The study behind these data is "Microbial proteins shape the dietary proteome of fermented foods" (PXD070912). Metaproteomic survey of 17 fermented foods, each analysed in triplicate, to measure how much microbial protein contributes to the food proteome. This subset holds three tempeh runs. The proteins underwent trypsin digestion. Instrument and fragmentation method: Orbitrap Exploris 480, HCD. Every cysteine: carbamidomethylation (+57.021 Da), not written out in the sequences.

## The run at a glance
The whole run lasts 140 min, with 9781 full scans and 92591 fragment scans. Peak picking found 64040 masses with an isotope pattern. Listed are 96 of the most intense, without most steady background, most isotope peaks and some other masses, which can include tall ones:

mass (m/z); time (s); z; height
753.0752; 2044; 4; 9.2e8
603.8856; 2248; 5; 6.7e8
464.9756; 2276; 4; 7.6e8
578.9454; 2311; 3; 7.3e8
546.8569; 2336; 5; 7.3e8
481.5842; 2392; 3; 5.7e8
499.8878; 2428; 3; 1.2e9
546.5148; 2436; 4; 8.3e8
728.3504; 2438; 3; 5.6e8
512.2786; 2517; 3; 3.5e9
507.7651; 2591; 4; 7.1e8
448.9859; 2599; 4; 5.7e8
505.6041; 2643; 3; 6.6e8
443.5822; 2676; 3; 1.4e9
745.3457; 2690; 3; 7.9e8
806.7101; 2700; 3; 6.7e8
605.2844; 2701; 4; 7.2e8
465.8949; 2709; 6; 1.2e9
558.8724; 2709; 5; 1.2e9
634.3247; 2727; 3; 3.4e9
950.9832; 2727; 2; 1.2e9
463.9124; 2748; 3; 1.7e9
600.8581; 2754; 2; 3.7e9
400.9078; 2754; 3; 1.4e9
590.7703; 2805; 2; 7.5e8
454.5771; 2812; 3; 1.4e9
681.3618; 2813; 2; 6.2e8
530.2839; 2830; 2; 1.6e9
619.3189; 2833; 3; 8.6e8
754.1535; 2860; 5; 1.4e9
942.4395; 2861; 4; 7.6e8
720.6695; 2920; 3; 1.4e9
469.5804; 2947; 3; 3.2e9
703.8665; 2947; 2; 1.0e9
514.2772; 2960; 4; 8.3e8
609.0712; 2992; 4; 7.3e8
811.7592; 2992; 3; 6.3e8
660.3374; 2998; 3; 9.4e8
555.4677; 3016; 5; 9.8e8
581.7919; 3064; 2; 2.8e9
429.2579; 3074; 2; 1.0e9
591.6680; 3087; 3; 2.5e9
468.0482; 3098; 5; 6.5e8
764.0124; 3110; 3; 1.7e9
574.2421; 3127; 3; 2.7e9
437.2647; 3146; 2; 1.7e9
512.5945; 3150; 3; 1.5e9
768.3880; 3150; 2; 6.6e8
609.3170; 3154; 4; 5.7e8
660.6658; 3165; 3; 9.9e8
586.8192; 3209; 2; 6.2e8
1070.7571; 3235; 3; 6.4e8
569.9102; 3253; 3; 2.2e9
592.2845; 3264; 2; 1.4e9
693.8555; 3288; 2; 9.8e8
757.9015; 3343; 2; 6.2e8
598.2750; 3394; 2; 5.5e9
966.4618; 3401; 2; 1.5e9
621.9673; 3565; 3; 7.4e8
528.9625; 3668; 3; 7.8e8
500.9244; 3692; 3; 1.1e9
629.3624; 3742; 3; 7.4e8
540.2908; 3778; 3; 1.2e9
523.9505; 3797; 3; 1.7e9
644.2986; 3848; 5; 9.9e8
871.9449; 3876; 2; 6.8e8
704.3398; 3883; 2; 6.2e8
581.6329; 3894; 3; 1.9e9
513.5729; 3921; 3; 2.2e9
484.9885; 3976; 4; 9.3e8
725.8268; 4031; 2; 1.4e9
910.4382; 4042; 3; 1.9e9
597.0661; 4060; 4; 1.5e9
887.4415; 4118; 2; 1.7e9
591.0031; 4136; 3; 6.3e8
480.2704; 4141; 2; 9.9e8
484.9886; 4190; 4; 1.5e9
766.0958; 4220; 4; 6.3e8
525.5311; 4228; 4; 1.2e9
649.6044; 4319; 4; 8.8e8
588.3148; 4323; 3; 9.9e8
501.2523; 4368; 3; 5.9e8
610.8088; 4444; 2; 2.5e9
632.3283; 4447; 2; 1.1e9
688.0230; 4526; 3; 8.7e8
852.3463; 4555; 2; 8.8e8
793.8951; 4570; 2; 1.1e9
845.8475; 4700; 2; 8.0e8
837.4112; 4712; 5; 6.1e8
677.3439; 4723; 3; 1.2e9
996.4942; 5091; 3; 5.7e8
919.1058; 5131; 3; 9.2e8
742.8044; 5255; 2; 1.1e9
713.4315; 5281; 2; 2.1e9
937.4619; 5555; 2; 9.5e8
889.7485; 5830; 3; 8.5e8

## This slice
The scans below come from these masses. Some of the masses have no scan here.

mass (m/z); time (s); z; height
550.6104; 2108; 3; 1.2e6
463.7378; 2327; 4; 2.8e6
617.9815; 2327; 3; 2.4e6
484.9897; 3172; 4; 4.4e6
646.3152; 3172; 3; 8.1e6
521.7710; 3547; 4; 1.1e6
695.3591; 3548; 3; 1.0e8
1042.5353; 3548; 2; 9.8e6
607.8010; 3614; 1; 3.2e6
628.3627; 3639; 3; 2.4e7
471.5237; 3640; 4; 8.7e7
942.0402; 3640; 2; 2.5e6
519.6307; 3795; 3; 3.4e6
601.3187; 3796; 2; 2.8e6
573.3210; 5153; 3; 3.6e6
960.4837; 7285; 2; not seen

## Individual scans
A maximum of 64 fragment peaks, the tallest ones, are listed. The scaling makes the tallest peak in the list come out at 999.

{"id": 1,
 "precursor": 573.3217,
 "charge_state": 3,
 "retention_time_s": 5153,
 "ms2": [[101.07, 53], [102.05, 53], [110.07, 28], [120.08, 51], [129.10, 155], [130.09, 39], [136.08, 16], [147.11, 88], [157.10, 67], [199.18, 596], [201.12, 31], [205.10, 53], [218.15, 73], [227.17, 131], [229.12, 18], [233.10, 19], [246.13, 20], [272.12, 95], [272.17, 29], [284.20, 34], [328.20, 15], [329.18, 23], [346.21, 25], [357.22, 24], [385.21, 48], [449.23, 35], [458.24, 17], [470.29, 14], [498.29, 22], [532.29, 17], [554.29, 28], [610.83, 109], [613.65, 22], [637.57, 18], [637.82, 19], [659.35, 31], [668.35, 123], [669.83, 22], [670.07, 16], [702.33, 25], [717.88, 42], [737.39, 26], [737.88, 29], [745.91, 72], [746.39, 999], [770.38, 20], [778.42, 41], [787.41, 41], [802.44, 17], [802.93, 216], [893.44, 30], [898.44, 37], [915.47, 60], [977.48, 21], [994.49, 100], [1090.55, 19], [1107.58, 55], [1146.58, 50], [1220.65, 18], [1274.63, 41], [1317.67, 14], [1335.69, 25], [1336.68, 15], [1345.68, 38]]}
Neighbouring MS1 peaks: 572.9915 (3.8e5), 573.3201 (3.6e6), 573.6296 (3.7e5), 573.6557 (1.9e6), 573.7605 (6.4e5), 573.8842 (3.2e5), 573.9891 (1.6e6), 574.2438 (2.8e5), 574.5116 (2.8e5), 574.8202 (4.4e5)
Possible sequences:
1. IIGVDLLTN[Deamidated]RFEQAK (prob. 98%)
Identified fragments: immonium Q (101.07) | immonium E (102.05) | immonium F (120.08) | y1-H2O+ (129.10) | y1-NH3+ (130.09) | y1+ (147.11) | int(GV) (157.10) | a2+ (199.18) | y2-NH3+ (201.12) | y2+ (218.15) | b2+ (227.17) | int(DL) (229.12) | int(GVD) (272.12) | b3+ (284.20) | y3-H2O+ (328.20) | y3-NH3+ (329.18) | y3+ (346.21) | int(IGVD) (385.21) | a5+ (470.29) | b5+ (498.29) | y9++ (554.29) | y10++ (610.83) | y11-H2O++ (659.35) | y11++ (668.35) | y12++ (717.88) | y13-H2O++ (737.39) | y13-NH3++ (737.88) | y13++ (746.39) | y6+ (778.42) | y14++ (802.93) | y7+ (893.44) | y8-NH3+ (977.48) | y8+ (994.49) | y9-NH3+ (1090.55) | y9+ (1107.58) | y10+ (1220.65) | y11-H2O+ (1317.67) | y11+ (1335.69)

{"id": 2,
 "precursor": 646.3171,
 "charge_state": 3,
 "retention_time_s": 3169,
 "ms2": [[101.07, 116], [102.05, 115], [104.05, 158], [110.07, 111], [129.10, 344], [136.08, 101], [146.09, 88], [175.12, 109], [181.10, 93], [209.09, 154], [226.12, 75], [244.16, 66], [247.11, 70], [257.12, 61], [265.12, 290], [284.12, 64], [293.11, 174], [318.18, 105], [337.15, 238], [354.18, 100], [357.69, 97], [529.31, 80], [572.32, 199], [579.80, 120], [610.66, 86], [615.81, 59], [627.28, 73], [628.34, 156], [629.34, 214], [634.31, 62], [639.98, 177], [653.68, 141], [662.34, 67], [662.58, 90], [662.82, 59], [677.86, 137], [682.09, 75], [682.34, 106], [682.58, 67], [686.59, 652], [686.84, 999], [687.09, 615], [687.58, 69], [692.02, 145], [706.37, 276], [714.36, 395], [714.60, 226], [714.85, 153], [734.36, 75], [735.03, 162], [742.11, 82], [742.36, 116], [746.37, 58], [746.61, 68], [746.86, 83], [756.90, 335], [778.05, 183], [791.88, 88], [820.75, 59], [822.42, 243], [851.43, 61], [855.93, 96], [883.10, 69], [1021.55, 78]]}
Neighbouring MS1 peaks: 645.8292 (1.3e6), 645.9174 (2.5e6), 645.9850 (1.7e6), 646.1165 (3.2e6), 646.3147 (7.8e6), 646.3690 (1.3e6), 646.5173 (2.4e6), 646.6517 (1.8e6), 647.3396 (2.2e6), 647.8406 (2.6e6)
Possible sequences:
1. AYM[Oxidation]KGPDHGIHPLAN[Deamidated]GGGK (prob. 65%)
Identified fragments: immonium M (104.05) | immonium H (110.07) | y1-H2O+ (129.10) | immonium Y (136.08) | b4-NH3++ (247.11) | y4+ (318.18) | y8++ (357.69) | y12++ (579.80) | y9+ (851.43) | y11+ (1021.55)

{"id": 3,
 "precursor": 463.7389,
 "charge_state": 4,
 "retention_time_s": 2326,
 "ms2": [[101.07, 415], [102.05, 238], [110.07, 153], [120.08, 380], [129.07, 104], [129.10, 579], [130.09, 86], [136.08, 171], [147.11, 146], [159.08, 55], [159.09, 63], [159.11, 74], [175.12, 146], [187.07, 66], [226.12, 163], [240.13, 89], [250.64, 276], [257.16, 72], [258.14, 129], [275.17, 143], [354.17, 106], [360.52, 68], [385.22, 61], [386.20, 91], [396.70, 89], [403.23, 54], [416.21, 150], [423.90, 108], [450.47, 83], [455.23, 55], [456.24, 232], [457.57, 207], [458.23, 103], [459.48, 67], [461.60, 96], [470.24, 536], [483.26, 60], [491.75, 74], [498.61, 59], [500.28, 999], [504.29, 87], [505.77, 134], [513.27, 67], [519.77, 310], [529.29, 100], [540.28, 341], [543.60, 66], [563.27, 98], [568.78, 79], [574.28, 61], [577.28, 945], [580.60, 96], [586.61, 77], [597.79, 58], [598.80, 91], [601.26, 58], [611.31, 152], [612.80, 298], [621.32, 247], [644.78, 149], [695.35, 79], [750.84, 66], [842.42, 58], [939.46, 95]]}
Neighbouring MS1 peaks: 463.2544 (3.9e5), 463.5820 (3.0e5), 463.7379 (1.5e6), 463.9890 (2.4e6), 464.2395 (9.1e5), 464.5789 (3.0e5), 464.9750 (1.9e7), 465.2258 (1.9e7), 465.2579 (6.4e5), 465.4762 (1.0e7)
Possible sequences:
1. KQRESYFVDAQPQQK (prob. 99%)
Identified fragments: immonium Q (101.07) | immonium E (102.05) | b2-H2O++ (120.08) | y1-H2O+ (129.10) | y1-NH3+ (130.09) | immonium Y (136.08) | y1+ (147.11) | int(DA) (187.07) | int(QP) (226.12) | b2-NH3+ (240.13) | y4++ (250.64) | b2+ (257.16) | y2-NH3+ (258.14) | y2+ (275.17) | int(QPQ) (354.17) | y3-NH3+ (386.20) | b6++ (396.70) | y3+ (403.23) | precursor-NH3++++ (459.48) | b7++ (470.24) | y4-NH3+ (483.26) | y4+ (500.28) | b8++ (519.77) | b9-NH3++ (568.78) | b9++ (577.28) | b10++ (612.80) | b7+ (939.46)

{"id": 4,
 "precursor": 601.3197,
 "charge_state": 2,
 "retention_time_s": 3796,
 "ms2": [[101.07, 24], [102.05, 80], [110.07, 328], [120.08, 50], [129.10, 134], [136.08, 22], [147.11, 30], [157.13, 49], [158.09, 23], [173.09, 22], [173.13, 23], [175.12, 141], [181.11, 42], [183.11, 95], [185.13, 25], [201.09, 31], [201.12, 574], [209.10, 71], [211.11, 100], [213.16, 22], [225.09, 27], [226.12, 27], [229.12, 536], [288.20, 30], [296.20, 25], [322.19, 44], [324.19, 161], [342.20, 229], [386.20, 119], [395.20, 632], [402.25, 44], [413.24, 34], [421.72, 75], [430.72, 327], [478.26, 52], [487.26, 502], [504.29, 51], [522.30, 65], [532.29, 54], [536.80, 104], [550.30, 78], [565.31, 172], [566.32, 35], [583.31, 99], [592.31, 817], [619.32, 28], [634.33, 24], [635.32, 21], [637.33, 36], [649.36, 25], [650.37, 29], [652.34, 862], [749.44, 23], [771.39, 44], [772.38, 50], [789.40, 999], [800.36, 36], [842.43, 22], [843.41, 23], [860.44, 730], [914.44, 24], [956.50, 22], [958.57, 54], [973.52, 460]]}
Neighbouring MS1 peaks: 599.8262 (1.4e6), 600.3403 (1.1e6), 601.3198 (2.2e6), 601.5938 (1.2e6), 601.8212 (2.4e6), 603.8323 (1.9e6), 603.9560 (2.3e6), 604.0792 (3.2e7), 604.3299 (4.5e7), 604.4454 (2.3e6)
Possible sequences:
1. EVLAHSYNLR (prob. 99%)
Identified fragments: a1+ (102.05) | immonium H (110.07) | immonium Y (136.08) | int(LA-CO) (157.13) | y1-NH3+ (158.09) | y1+ (175.12) | int(AH-CO) (181.11) | int(LA) (185.13) | a2+ (201.12) | int(AH) (209.10) | b2-H2O+ (211.11) | int(VL) (213.16) | b2+ (229.12) | y2+ (288.20) | int(LAH) (322.19) | b3-H2O+ (324.19) | b3+ (342.20) | y6-H2O++ (386.20) | y6++ (395.20) | y3+ (402.25) | b4+ (413.24) | y7-H2O++ (421.72) | y7++ (430.72) | y8-H2O++ (478.26) | y8++ (487.26) | a5+ (522.30) | b5-H2O+ (532.29) | y9++ (536.80) | b5+ (550.30) | y4+ (565.31) | precursor-H2O++ (592.31) | b6-H2O+ (619.32) | y5-H2O+ (634.33) | y5-NH3+ (635.32) | b6+ (637.33) | y5+ (652.34) | y6-H2O+ (771.39) | y6-NH3+ (772.38) | y6+ (789.40) | y7-H2O+ (842.43) | y7-NH3+ (843.41) | y7+ (860.44) | b8+ (914.44) | y8+ (973.52)

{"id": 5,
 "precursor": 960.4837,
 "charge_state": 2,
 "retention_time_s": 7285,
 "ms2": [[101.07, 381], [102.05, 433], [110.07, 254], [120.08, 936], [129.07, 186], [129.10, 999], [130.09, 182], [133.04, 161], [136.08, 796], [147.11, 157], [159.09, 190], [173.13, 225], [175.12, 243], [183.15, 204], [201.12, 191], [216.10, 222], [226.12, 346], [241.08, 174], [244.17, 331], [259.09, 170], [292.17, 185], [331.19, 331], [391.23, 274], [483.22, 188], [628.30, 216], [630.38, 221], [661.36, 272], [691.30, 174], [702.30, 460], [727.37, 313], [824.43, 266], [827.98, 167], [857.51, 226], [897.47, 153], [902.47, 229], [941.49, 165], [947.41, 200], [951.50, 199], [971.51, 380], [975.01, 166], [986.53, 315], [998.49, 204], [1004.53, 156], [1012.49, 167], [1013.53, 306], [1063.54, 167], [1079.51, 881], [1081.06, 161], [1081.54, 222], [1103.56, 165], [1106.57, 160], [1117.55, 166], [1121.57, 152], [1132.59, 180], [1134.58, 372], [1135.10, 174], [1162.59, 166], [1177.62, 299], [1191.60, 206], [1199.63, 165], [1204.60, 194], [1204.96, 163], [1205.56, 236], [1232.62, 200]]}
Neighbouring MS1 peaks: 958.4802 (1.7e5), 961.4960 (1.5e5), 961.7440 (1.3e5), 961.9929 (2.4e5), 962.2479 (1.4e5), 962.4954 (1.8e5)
Possible sequences: no reliable match

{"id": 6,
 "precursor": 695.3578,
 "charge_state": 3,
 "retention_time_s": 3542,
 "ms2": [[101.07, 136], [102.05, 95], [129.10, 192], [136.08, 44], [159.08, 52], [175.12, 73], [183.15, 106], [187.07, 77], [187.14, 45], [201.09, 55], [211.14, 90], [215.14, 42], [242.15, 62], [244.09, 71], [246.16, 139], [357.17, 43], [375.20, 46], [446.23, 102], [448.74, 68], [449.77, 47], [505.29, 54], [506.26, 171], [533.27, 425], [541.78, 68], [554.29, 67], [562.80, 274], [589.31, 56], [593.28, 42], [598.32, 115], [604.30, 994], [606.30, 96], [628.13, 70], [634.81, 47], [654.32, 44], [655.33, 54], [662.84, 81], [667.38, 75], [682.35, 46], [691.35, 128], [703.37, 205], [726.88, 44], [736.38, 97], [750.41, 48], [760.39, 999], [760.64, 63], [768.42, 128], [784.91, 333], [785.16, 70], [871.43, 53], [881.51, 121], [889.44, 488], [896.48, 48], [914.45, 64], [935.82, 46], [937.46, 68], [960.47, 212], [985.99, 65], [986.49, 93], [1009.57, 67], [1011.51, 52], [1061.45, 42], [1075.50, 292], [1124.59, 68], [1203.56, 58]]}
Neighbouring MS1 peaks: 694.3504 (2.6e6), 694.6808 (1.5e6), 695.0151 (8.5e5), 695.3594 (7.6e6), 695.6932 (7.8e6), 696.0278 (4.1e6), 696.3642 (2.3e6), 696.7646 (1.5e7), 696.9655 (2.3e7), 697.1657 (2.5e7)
Possible sequences:
1. LPADKAATLQDAEGVASAEAR (prob. 99%)
Identified fragments: immonium Q (101.07) | immonium E (102.05) | int(AS) (159.08) | y1+ (175.12) | a2+ (183.15) | int(AD) (187.07) | int(TL-CO) (187.14) | int(AE) (201.09) | b2+ (211.14) | int(TL) (215.14) | int(LQ) (242.15) | int(QD) (244.09) | y2+ (246.16) | int(LQD) (357.17) | y3+ (375.20) | y4+ (446.23) | b10++ (505.29) | y5+ (533.27) | b11-NH3++ (554.29) | b11++ (562.80) | b12-H2O++ (589.31) | y12-H2O++ (593.28) | b12++ (598.32) | y6+ (604.30) | b13++ (662.84) | b7+ (667.38) | b14-H2O++ (682.35) | b14++ (691.35) | y7+ (703.37) | b8-H2O+ (750.41) | y8+ (760.39) | b8+ (768.42) | y9-H2O+ (871.43) | b9+ (881.51) | y9+ (889.44) | y19++ (937.46) | y10+ (960.47) | y20++ (985.99) | y20++ isotope (986.49) | b10+ (1009.57) | y11+ (1075.50) | b11+ (1124.59) | y12+ (1203.56)

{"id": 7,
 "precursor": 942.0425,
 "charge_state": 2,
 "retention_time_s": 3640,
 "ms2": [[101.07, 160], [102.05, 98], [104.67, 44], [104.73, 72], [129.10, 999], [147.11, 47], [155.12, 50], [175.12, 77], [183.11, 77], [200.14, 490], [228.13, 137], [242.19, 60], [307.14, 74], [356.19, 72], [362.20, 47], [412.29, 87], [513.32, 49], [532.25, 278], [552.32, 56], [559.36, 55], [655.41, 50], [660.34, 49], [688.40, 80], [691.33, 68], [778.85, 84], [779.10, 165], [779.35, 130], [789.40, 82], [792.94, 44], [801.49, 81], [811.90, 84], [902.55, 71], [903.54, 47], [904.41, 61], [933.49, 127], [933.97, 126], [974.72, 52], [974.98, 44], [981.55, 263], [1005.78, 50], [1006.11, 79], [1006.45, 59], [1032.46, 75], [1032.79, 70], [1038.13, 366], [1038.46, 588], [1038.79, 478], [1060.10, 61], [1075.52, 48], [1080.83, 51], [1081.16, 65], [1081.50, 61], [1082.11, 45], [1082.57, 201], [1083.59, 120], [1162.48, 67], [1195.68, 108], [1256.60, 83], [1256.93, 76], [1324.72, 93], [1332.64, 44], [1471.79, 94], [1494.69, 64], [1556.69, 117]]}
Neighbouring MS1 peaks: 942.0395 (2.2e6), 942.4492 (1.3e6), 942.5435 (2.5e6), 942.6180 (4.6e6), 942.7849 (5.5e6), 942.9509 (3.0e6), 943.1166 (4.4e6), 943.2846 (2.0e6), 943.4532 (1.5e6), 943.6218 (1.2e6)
Possible sequences:
1. LGKLFEITPEKNPQLR (prob. 90%)
Identified fragments: immonium Q (101.07) | immonium E (102.05) | y1+ (175.12) | b4+ (412.29) | y4+ (513.32) | b5+ (559.36) | b6+ (688.40) | y13++ (792.94) | b7+ (801.49) | y8+ (981.55) | y10+ (1195.68) | y11+ (1324.72) | y12+ (1471.79)

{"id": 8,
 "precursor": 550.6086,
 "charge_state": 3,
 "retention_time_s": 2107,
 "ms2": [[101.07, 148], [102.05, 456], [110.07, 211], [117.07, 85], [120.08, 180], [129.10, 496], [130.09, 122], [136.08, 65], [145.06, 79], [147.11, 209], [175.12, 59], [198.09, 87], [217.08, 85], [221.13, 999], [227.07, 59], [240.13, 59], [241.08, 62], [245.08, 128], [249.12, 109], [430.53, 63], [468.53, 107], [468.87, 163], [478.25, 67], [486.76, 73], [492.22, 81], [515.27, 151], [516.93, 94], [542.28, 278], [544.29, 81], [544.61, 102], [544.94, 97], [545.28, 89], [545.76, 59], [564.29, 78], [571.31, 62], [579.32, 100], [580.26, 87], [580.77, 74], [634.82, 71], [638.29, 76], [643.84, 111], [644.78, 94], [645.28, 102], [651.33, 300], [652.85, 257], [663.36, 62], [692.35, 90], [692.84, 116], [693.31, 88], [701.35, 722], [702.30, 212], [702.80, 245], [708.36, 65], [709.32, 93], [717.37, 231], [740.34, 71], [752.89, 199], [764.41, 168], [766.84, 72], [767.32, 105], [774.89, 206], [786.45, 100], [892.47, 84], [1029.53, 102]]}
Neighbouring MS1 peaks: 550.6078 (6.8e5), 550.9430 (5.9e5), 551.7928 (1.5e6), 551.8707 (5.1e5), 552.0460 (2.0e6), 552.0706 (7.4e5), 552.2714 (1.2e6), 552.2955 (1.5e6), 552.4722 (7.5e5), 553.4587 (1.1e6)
Possible sequences:
1. TFDEKHQLSSTASAK (prob. 99%)
Identified fragments: immonium Q (101.07) | immonium E (102.05) | immonium H (110.07) | immonium F (120.08) | y1-H2O+ (129.10) | y1-NH3+ (130.09) | y1+ (147.11) | int(DE-CO) (217.08) | a2+ (221.13) | int(DE-H2O) (227.07) | int(DE) (245.08) | b2+ (249.12) | y10++ (515.27) | y14+++ (516.93) | precursor-H2O+++ (544.61) | precursor-NH3+++ (544.94) | y6+ (564.29) | y11++ (579.32) | y12++ (643.84) | y7+ (651.33) | y13-H2O++ (692.35) | y13-NH3++ (692.84) | y13++ (701.35) | b6-H2O+ (740.34) | y8+ (764.41) | y14++ (774.89) | y9+ (892.47) | y10+ (1029.53)

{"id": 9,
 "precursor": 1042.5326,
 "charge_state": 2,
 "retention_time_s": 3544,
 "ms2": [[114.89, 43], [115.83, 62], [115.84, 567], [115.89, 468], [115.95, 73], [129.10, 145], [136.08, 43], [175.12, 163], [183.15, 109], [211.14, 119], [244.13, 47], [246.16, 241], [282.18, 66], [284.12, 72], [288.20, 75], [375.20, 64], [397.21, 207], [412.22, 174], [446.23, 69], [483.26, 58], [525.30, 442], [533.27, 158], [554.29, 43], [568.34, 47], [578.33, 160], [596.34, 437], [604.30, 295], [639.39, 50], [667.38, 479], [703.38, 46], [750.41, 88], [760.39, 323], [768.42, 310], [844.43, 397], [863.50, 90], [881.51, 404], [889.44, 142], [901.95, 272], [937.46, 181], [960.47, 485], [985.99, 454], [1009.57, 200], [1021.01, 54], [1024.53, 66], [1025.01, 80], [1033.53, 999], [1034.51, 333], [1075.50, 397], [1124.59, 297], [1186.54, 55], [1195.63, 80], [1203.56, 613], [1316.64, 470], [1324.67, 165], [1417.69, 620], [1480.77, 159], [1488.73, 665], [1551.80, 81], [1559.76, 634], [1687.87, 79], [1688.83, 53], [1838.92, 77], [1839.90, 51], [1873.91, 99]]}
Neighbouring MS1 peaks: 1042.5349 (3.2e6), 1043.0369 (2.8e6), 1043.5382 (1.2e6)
The same neutral mass as scan 6, at another charge and at about the same time. Shared peaks include scan 6's y7+, y8+, y9+, y10+, y11+, y12+, y19++ and y20++.
Possible sequences:
1. LPADKAATLQDAEGVASAEAR (prob. 99%)
Identified fragments: y1+ (175.12) | a2+ (183.15) | b2+ (211.14) | int(DK) (244.13) | y2+ (246.16) | b3+ (282.18) | int(PAD) (284.12) | y3+ (375.20) | b4+ (397.21) | int(PADK) (412.22) | y4+ (446.23) | int(PADKA) (483.26) | b5+ (525.30) | y5+ (533.27) | int(PADKAA) (554.29) | a6+ (568.34) | b6-H2O+ (578.33) | b6+ (596.34) | y6+ (604.30) | b7+ (667.38) | y7+ (703.38) | b8-H2O+ (750.41) | y8+ (760.39) | b8+ (768.42) | y17++ (844.43) | b9-H2O+ (863.50) | b9+ (881.51) | y9+ (889.44) | y18++ (901.95) | y19++ (937.46) | y10+ (960.47) | y20++ (985.99) | b10+ (1009.57) | precursor-H2O++ (1033.53) | y11+ (1075.50) | b11+ (1124.59) | b12+ (1195.63) | y12+ (1203.56) | y13+ (1316.64) | b13+ (1324.67) | y14+ (1417.69) | b15+ (1480.77) | y15+ (1488.73) | b16+ (1551.80) | y16+ (1559.76) | b19+ (1838.92) | y19+ (1873.91)

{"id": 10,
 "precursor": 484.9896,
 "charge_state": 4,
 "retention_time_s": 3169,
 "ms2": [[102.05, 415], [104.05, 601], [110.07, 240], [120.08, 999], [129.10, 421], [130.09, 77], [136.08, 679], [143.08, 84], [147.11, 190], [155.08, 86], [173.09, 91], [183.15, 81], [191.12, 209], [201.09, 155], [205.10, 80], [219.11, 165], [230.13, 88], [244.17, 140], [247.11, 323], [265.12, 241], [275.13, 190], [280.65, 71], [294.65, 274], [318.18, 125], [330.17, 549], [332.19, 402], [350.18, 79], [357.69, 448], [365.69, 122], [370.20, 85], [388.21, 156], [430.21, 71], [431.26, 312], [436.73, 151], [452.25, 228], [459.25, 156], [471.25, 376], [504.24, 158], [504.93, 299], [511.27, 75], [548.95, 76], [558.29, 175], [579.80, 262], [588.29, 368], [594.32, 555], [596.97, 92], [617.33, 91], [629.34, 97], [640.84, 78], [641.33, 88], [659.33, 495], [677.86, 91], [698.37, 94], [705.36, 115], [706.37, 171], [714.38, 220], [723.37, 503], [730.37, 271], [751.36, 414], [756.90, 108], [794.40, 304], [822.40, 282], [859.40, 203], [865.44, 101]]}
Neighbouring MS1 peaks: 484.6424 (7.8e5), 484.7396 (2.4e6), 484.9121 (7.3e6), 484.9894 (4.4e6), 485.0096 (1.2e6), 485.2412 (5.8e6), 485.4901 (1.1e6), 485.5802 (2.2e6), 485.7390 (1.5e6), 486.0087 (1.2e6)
Possible sequences:
1. AYM[Oxidation]KGPDHGIHPLAN[Deamidated]GGGK (prob. 80%)
Identified fragments: immonium M (104.05) | immonium H (110.07) | y1-H2O+ (129.10) | y1-NH3+ (130.09) | immonium Y (136.08) | y1+ (147.11) | b4-NH3++ (247.11) | b5-H2O++ (275.13) | y4+ (318.18) | y8++ (357.69) | y6+ (504.24) | y11++ (511.27) | y12++ (579.80) | y7+ (617.33) | y15-H2O++ (705.36) | y8+ (714.38)

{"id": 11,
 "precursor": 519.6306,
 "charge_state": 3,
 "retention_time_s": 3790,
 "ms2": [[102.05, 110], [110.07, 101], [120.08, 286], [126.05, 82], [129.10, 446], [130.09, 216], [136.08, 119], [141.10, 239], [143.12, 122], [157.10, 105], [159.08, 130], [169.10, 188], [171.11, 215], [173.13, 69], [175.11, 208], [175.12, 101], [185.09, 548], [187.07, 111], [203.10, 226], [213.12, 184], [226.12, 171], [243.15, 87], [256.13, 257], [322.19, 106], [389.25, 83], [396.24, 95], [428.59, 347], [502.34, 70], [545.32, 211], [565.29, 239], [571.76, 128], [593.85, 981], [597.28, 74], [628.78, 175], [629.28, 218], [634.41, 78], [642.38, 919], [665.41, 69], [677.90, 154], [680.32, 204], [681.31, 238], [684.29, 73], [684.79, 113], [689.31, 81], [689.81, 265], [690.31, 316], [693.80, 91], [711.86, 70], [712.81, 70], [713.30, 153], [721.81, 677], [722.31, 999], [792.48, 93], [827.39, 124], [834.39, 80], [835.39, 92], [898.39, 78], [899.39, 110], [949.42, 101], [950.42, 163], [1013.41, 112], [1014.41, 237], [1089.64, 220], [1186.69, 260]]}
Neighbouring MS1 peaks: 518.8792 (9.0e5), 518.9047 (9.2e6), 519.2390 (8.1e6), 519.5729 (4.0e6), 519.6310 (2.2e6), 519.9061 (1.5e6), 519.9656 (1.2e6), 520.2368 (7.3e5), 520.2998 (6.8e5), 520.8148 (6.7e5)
Possible sequences:
1. TTAPPPSLSAAFLRK (prob. 99%)
Identified fragments: immonium F (120.08) | y1-H2O+ (129.10) | y1-NH3+ (130.09) | a2+ (175.11) | b2-H2O+ (185.09) | b2+ (203.10) | b3-H2O+ (256.13) | y12+++ (428.59) | y10++ (545.32) | y11++ (593.85) | y12++ (642.38) | y13++ (677.90) | y7+ (792.48) | y10+ (1089.64) | y11+ (1186.69)
Likely interfering peptide: IGENKDAM[Oxidation]DGWFR, charge 3, m/z 518.90; its peaks: b2+ (171.11) | y2+ (322.19) | y4+ (565.29) | y5+ (680.32) | y7+ (898.39) | y8+ (1013.41)

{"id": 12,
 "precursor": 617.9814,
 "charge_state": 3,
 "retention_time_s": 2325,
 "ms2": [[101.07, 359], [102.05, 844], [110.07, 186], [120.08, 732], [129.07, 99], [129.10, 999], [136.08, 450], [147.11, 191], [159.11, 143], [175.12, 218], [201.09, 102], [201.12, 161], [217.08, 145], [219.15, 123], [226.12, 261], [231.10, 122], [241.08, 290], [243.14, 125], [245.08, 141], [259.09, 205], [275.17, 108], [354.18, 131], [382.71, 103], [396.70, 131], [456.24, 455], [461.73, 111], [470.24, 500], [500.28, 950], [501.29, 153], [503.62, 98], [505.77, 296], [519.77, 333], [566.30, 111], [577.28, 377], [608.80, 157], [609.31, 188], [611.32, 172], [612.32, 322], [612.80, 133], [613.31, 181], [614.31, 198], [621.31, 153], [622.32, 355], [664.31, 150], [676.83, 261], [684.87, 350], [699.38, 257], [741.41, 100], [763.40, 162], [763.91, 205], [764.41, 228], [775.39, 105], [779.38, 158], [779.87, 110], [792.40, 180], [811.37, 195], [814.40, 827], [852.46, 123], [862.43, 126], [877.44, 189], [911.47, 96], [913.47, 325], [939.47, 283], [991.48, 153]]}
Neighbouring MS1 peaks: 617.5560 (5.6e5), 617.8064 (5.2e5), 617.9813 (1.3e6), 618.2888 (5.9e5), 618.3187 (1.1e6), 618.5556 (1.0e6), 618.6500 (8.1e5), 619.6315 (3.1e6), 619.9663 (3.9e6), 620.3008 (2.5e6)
The same neutral mass as scan 3, at another charge and at about the same time. The peaks in common include scan 3's b7+, b7++, b8++, b9++, b10++, y1+, y2+ and y4+.
Possible sequences:
1. KQRESYFVDAQPQQK (prob. 99%)
Identified fragments: immonium Q (101.07) | immonium E (102.05) | b2-H2O++ (120.08) | y1-H2O+ (129.10) | immonium Y (136.08) | y1+ (147.11) | int(ES) (217.08) | int(QP) (226.12) | y2+ (275.17) | int(QPQ) (354.18) | b6++ (396.70) | b7-NH3++ (461.73) | b7++ (470.24) | y4+ (500.28) | b8++ (519.77) | b9++ (577.28) | b10++ (612.80) | b10++ isotope (613.31) | b11++ (676.83) | y6+ (699.38) | a6+ (764.41) | b6+ (792.40) | y7+ (814.40) | y14++ (862.43) | y8+ (913.47) | b7+ (939.47)

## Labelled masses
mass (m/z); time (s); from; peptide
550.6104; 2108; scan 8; TFDEKHQLSSTASAK
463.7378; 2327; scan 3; KQRESYFVDAQPQQK
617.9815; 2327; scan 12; KQRESYFVDAQPQQK
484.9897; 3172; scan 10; AYM[Oxidation]KGPDHGIHPLAN[Deamidated]GGGK (uncertain)
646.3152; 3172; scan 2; AYM[Oxidation]KGPDHGIHPLAN[Deamidated]GGGK (uncertain)
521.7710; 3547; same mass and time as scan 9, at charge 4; LPADKAATLQDAEGVASAEAR
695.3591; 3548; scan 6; LPADKAATLQDAEGVASAEAR
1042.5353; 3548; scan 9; LPADKAATLQDAEGVASAEAR
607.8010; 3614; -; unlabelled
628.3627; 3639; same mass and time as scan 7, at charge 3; LGKLFEITPEKNPQLR
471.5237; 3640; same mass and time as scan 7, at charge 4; LGKLFEITPEKNPQLR
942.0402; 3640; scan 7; LGKLFEITPEKNPQLR
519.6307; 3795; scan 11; TTAPPPSLSAAFLRK
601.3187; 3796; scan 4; EVLAHSYNLR
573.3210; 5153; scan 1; IIGVDLLTN[Deamidated]RFEQAK
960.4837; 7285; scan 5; unlabelled